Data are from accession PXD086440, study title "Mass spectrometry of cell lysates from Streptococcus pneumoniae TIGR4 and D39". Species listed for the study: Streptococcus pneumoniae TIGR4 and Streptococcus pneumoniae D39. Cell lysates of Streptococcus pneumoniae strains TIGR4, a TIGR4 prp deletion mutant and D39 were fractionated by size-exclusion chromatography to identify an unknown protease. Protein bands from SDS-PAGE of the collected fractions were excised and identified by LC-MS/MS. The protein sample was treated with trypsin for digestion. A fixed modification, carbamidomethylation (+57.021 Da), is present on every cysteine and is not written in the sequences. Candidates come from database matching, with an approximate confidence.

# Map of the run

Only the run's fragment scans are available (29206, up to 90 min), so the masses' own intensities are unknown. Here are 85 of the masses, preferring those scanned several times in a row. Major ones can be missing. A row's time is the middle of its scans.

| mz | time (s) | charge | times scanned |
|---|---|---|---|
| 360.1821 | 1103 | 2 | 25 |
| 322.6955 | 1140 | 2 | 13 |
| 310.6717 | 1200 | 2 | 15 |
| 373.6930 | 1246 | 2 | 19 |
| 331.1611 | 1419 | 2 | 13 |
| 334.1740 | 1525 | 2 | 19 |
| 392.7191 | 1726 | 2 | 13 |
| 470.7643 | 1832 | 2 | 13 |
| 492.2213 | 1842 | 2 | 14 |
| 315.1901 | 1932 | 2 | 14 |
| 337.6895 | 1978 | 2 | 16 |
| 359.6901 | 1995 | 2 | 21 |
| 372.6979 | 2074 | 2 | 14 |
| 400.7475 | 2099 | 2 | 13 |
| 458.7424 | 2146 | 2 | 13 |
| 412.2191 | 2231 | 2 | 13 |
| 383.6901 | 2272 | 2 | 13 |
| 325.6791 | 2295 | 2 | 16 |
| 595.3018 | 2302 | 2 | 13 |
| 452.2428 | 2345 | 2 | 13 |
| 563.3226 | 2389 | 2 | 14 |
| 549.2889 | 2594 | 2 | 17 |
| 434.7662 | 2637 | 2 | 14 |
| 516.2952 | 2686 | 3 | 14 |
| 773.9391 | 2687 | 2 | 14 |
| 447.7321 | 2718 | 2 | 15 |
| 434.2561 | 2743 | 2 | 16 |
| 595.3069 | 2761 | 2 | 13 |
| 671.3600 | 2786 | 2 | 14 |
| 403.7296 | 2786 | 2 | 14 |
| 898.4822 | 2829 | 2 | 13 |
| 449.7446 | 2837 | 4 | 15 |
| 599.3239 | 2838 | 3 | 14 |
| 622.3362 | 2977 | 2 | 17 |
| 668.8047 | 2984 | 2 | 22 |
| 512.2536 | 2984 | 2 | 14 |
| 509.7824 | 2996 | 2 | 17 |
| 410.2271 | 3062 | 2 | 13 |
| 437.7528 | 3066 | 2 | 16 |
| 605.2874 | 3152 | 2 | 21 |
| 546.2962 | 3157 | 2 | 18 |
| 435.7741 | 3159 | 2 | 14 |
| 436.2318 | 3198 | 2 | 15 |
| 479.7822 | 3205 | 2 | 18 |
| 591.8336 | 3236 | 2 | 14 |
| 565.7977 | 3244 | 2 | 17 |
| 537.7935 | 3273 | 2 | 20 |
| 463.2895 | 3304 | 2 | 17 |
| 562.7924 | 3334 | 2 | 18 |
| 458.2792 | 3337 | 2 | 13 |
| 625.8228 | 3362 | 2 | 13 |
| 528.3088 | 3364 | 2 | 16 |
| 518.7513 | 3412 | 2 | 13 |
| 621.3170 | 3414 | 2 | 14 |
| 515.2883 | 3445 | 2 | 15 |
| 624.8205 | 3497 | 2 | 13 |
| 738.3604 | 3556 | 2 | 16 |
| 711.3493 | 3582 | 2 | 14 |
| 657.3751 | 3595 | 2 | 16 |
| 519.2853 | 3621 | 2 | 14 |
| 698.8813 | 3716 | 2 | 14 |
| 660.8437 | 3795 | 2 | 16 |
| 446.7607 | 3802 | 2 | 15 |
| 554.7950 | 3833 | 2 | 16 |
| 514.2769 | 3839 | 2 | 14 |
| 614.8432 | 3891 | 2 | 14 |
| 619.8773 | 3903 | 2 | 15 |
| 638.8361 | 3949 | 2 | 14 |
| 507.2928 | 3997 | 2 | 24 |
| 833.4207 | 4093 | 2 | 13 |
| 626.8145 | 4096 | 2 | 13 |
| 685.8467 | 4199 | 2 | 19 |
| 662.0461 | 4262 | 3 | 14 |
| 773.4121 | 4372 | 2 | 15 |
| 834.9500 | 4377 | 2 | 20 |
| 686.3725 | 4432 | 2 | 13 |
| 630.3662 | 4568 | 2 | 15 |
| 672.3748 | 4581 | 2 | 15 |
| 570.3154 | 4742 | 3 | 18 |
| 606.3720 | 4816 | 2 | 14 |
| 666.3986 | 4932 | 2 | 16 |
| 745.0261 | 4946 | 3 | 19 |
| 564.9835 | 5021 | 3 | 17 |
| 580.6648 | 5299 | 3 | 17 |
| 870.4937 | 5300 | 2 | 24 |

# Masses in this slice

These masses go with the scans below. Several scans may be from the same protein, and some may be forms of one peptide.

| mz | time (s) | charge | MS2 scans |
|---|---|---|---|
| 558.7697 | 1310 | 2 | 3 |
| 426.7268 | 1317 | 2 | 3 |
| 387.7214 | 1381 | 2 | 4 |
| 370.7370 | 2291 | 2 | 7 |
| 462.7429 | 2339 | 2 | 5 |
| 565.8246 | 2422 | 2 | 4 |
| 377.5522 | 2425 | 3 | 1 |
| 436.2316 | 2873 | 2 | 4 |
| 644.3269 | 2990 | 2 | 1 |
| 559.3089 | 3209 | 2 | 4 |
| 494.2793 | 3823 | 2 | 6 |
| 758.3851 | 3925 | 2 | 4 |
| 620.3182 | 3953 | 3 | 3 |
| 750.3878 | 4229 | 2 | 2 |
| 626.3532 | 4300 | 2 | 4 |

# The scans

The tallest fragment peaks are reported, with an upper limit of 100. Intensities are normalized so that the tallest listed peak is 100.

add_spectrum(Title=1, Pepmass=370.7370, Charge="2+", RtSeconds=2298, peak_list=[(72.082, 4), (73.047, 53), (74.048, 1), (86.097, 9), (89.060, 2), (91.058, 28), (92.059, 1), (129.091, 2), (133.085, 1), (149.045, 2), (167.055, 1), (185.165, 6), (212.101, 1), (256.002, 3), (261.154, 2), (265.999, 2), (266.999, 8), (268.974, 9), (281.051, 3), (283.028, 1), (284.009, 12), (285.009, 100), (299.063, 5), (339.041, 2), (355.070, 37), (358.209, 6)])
Fragment assignments: no assignments
First choice: unknown

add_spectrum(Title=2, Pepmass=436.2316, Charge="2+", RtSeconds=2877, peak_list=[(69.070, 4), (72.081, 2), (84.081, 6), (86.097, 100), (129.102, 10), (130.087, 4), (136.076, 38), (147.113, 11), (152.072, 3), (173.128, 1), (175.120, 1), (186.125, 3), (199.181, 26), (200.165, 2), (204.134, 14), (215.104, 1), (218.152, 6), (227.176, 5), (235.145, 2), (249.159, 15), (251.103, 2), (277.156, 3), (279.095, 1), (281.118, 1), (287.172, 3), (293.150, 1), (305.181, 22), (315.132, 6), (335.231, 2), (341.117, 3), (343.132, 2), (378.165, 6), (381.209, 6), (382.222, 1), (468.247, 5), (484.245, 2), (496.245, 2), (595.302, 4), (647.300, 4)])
Fragment assignments: V immonium 72.081 | K-NH3 immonium 84.081 | L/I immonium 86.097 | y1-H2O 129.102 | y1-NH3 130.087 | Y immonium 136.076 | y1 147.113 | internal VD 215.104 | y2 218.152 | a2 249.159 | b2 277.156 | internal YVD 378.165 | y3 381.209 | y4 496.245 | y5 595.302
First choice: LYVDYAK
Match confidence: 98%

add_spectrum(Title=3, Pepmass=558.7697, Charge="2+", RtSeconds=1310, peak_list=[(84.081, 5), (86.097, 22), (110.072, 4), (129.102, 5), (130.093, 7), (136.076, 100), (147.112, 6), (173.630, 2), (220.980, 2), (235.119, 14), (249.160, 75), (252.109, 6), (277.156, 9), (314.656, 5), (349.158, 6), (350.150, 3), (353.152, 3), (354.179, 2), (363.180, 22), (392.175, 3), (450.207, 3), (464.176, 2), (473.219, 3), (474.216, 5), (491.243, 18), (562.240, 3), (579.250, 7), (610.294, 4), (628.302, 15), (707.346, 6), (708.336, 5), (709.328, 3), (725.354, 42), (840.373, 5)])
Fragment assignments: K-NH3 immonium 84.081 | L/I immonium 86.097 | H immonium 110.072 | y1-H2O 129.102 | Y immonium 136.076 | y1 147.112 | internal PH 235.119 | a2 249.160 | internal HN 252.109 | b2 277.156 | y5 2+ 314.656 | internal PHN 349.158 | internal HNT 353.152 | y6-H2O 2+ 354.179 | y6 2+ 363.180 | b3 392.175 | internal PHNT 450.207 | y4-NH3 474.216 | y4 491.243 | internal PHNTE 579.250 | y5-H2O 610.294 | y5 628.302 | y6-H2O 707.346 | y6-NH3 708.336 | y6 725.354 | y7 840.373
First choice: YIDPHNTEK
Match confidence: 99%

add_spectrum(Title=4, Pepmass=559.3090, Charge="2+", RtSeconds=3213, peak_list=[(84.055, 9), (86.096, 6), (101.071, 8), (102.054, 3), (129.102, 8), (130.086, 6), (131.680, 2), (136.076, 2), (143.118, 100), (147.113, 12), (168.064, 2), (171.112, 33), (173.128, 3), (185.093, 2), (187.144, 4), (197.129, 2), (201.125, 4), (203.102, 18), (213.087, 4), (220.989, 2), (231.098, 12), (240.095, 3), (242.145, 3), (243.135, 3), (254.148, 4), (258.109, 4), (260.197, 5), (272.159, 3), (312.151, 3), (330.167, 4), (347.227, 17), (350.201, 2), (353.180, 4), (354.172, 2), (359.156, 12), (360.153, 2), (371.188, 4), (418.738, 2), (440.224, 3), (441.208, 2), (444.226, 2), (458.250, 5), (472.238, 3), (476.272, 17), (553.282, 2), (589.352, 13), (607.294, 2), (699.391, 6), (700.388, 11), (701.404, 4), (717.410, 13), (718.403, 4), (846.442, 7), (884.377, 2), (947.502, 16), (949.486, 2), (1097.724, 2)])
Fragment assignments: L/I immonium 86.096 | Q immonium 101.071 | E immonium 102.054 | y1-H2O 129.102 | y1-NH3 130.086 | a2 143.118 | y1 147.113 | b2 171.112 | internal TE-CO 203.102 | internal TE-H2O 213.087 | internal TE 231.098 | internal EQ-H2O 240.095 | internal IE 243.135 | b3-H2O 254.148 | internal EQ 258.109 | y2 260.197 | b3 272.159 | internal VTE 330.167 | y3 347.227 | y6-H2O 2+ 350.201 | internal TEQ 359.156 | internal TEQI 472.238 | y4 476.272 | y5 589.352 | y6-NH3 700.388 | y6 717.410 | y7 846.442 | y8 947.502
First choice: AVTEQIESLK
Match confidence: 99%

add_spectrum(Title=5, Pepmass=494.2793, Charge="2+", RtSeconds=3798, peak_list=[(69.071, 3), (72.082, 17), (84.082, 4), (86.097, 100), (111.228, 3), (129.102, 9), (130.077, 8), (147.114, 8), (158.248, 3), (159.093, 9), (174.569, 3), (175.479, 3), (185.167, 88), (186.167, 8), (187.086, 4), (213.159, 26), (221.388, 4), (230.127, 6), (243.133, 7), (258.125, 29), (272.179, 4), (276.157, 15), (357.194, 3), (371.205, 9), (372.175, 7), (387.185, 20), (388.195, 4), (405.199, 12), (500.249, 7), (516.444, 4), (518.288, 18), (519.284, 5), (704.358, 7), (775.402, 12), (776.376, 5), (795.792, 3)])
Fragment assignments: V immonium 72.082 | K-NH3 immonium 84.082 | L/I immonium 86.097 | y1-H2O 129.102 | y1 147.114 | W immonium 159.093 | a2 185.167 | b2 213.159 | internal LE 243.133 | internal AW 258.125 | y2 276.157 | internal VAW 357.194 | y3-H2O 387.185 | y3 405.199 | internal AWLE 500.249 | y4 518.288 | y5 704.358 | y6 775.402
First choice: IVAWLEEK
Match confidence: 99%

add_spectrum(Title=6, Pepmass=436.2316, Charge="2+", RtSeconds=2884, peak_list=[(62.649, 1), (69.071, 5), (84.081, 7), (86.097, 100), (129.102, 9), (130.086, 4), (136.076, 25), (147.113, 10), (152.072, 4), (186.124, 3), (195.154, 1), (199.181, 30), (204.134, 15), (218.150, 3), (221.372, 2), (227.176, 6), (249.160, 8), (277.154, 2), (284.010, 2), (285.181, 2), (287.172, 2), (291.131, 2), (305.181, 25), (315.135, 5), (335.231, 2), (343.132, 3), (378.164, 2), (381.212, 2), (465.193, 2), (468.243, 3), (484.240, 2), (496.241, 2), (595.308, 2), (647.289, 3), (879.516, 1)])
Same precursor as scan 2 and at about the same time. The peaks in common include that scan's b2, y1, y2, y3, y4 and y5.
Fragment assignments: K-NH3 immonium 84.081 | L/I immonium 86.097 | y1-H2O 129.102 | y1-NH3 130.086 | Y immonium 136.076 | y1 147.113 | y2 218.150 | a2 249.160 | b2 277.154 | internal YVD 378.164 | y3 381.212 | y4 496.241 | y5 595.308
First choice: LYVDYAK
Match confidence: 99%

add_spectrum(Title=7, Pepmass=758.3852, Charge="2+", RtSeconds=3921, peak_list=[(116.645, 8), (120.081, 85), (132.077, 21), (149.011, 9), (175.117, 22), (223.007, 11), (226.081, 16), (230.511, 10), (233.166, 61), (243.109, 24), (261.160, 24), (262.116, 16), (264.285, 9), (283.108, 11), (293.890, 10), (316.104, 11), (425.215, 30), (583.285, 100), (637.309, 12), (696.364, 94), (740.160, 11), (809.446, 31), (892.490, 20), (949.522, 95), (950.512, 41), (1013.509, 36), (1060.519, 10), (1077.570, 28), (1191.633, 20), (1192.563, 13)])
Fragment assignments: F immonium 120.081 | y1 175.117 | a2 233.166 | internal NQ 243.109 | b2 261.160 | y3 425.215 | y5 583.285 | y6 696.364 | y7 809.446 | y8-CH4SO 892.490 | y9 1013.509 | y10-CH4SO 1077.570
First choice: LFNQGM(ox)ILGTSYR
Match confidence: 99%

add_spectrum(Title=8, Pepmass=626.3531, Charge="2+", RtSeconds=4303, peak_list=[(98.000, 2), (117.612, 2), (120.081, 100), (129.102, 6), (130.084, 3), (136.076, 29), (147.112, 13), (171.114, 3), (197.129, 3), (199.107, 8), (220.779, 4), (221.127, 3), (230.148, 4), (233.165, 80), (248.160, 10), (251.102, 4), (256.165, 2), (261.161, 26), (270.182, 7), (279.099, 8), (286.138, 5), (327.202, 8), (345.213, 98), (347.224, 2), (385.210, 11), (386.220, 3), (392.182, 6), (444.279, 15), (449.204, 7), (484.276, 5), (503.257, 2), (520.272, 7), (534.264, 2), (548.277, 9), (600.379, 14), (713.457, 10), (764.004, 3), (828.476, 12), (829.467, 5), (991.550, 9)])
Fragment assignments: F immonium 120.081 | y1-H2O 129.102 | y1-NH3 130.084 | Y immonium 136.076 | y1 147.112 | internal LG 171.114 | internal VP 197.129 | internal PT 199.107 | y2-H2O 230.148 | a2 233.165 | y2 248.160 | internal YD-CO 251.102 | internal GVV 256.165 | b2 261.161 | internal LGV 270.182 | internal YD 279.099 | internal DLG 286.138 | y3-H2O 327.202 | y3 345.213 | internal DLGV 385.210 | internal LYD 392.182 | y4 444.279 | internal YDLG 449.204 | y6 600.379 | y7 713.457 | y8 828.476 | y9 991.550
First choice: FLYDLGVVPTK
Match confidence: 99%

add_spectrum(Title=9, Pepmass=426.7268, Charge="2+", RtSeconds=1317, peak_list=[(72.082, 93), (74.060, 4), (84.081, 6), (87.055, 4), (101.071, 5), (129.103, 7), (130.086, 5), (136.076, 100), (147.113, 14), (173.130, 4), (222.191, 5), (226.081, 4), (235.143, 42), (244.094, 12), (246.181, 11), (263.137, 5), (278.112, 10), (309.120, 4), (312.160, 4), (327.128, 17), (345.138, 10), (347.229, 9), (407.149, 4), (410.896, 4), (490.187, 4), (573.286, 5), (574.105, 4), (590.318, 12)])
Fragment assignments: V immonium 72.082 | T immonium 74.060 | K-NH3 immonium 84.081 | N immonium 87.055 | y1-H2O 129.103 | y1-NH3 130.086 | Y immonium 136.076 | y1 147.113 | internal NE-H2O 226.081 | a2 235.143 | internal NE 244.094 | y2 246.181 | b2 263.137 | internal YN 278.112 | internal NET-H2O 327.128 | internal NET 345.138 | y3 347.229 | y5-NH3 573.286 | y5 590.318
First choice: VYNETVK
Match confidence: 95%

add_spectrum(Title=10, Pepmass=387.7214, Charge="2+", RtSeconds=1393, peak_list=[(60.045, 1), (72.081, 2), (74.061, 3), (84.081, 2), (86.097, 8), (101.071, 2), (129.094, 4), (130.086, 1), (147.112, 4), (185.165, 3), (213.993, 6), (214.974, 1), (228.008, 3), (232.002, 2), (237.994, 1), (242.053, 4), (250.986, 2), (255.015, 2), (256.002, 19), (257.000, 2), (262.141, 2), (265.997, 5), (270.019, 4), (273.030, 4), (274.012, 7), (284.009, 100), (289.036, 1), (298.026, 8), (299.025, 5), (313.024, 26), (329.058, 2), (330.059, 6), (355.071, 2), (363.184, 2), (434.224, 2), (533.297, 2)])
Fragment assignments: V immonium 72.081 | T immonium 74.061 | K-NH3 immonium 84.081 | L/I immonium 86.097 | a2 101.071 | y1-NH3 130.086 | y1 147.112 | y2 262.141 | y3 363.184 | y4 434.224 | y5 533.297
First choice: GALVATDK
Match confidence: 90%

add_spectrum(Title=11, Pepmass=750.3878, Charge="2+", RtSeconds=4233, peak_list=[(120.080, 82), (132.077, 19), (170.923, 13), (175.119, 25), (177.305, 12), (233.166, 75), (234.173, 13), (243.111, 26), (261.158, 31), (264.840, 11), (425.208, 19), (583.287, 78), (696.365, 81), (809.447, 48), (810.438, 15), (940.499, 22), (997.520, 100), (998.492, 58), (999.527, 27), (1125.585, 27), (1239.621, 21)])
Relative to scan 7, the neutral mass is about 15.99 Da lighter. The peaks in common include that scan's b2, y1, y3, y5, y6 and y7. Moved by the same mass: scan 7's y9 to 997.520.
Fragment assignments: F immonium 120.080 | y1 175.119 | a2 233.166 | internal NQ 243.111 | b2 261.158 | y3 425.208 | y5 583.287 | y6 696.365 | y7 809.447 | y8 940.499 | y9 997.520 | y10 1125.585 | y11 1239.621
First choice: LFNQGMILGTSYR
Match confidence: 99%

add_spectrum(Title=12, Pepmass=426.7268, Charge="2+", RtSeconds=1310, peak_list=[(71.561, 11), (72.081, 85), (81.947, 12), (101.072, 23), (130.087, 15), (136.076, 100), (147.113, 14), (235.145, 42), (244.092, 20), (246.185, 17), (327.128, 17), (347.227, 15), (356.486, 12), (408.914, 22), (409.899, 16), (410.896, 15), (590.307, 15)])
Same precursor as scan 9 and at about the same time. Recurring here: scan 9's y1, y2, y3 and y5.
Fragment assignments: V immonium 72.081 | y1-NH3 130.087 | Y immonium 136.076 | y1 147.113 | a2 235.145 | internal NE 244.092 | y2 246.185 | y3 347.227 | y5 590.307
First choice: VYNETVK
Match confidence: 95%

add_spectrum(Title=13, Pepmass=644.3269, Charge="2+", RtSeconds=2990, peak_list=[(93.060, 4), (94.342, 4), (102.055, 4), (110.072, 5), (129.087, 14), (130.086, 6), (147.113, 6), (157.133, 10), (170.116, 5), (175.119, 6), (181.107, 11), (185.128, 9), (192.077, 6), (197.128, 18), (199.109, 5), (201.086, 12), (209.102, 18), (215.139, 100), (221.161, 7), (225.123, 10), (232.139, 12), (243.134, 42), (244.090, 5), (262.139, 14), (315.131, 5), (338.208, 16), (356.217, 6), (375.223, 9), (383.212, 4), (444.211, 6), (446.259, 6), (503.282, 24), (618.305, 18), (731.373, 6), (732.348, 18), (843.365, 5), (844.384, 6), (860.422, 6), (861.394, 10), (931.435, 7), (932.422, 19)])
Fragment assignments: a1 102.055 | y1-NH3 130.086 | y1 147.113 | internal LA-CO 157.133 | internal LA 185.128 | internal AE 201.086 | a2 215.139 | b2-H2O 225.123 | b2 243.134 | internal EN 244.090 | y2 262.139 | internal AEN 315.131 | b3-H2O 338.208 | b3 356.217 | y3 375.223 | y4 446.259 | y5 503.282 | y6 618.305 | y7 732.348 | y8 861.394 | y9 932.422
First choice: EILAENN(deam)GALDK
Match confidence: 50%
Also possible: EIIAENN(deam)GALDK [50%]
The sequence fits with Ile and with Leu.

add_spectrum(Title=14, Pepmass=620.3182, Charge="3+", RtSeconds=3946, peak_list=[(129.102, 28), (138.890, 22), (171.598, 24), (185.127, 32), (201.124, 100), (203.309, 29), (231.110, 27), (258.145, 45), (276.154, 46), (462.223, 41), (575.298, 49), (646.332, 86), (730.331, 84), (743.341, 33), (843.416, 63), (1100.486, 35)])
Fragment assignments: y1-H2O 129.102 | internal IA 185.127 | a2 201.124 | y2-H2O 258.145 | y2 276.154 | y4 462.223 | y5 575.298 | y6 646.332 | b6 730.331 | b7 843.416
First choice: DLSREELQEIALADEK
Match confidence: 90%

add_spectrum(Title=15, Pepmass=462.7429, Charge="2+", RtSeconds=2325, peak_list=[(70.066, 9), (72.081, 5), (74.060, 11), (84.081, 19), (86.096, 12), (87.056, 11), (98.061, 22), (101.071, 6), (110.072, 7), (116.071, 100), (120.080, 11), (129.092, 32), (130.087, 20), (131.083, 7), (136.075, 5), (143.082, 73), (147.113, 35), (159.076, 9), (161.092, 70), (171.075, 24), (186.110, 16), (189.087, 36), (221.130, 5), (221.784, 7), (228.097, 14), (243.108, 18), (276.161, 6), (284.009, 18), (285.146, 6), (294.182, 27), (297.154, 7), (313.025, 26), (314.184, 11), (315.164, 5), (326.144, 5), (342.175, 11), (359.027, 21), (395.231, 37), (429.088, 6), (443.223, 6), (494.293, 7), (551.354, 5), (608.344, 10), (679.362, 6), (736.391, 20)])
Fragment assignments: V immonium 72.081 | T immonium 74.060 | K-NH3 immonium 84.081 | N immonium 87.056 | F immonium 120.080 | y1-NH3 130.087 | y1 147.113 | a2 161.092 | b2-H2O 171.075 | b2 189.087 | b3-H2O 228.097 | internal GAN 243.108 | y2 294.182 | internal GANV 342.175 | y3 395.231 | y4 494.293 | y5 608.344 | y7 736.391
First choice: STGANVTFK
Match confidence: 99%

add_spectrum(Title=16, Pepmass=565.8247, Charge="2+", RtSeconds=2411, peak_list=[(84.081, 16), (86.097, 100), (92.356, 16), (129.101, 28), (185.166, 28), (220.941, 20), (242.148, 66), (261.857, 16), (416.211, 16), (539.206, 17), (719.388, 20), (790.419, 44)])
Fragment assignments: K-NH3 immonium 84.081 | L/I immonium 86.097 | y1-H2O 129.101 | b3 242.148 | internal ATDK 416.211 | y6 719.388 | y7 790.419
First choice: GALVATDKVEK
Match confidence: 90%

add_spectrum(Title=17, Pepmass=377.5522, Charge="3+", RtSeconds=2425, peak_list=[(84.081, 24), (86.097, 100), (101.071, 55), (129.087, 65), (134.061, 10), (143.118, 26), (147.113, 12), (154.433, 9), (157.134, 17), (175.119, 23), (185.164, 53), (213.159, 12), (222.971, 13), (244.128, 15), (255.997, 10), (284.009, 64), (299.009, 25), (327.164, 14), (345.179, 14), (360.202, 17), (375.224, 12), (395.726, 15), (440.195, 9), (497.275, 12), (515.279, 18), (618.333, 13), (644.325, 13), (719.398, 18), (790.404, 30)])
Fragment assignments: K-NH3 immonium 84.081 | L/I immonium 86.097 | a2 101.071 | y1 147.113 | internal TDK 345.179 | y6 2+ 360.202 | y3 375.224 | y7 2+ 395.726 | y6 719.398
First choice: GALVATDKVEK
Match confidence: 90%

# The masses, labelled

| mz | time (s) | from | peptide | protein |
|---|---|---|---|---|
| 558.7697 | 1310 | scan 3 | YIDPHNTEK | leuS |
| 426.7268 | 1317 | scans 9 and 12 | VYNETVK | leuS |
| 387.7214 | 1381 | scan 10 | GALVATDK | leuS |
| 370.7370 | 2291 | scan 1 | not assigned | - |
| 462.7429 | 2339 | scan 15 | STGANVTFK | leuS |
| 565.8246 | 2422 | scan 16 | GALVATDKVEK | leuS |
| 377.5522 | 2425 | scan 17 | GALVATDKVEK | leuS |
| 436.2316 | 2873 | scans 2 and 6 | LYVDYAK | leuS |
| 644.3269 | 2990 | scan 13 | EILAENN(deam)GALDK (I or L uncertain) | leuS |
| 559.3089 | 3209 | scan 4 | AVTEQIESLK | leuS |
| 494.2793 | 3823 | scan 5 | IVAWLEEK | leuS |
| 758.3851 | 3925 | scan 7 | LFNQGM(ox)ILGTSYR | leuS |
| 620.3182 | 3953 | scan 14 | DLSREELQEIALADEK | leuS |
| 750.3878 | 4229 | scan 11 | LFNQGMILGTSYR | leuS |
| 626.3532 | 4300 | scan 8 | FLYDLGVVPTK | leuS |

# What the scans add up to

- Scans 2, 3, 4, 5, 6, 7, 8, 9, 10, 11, 12, 13, 14, 15, 16 and 17: 12 peptides of Leucine--tRNA ligase (leuS, Q97SS0). These scans cover residues 227-235, 396-403, 504-512, 548-558, 564-576, 580-590, 672-700, 721-727 and 792-807 of its 833 residues.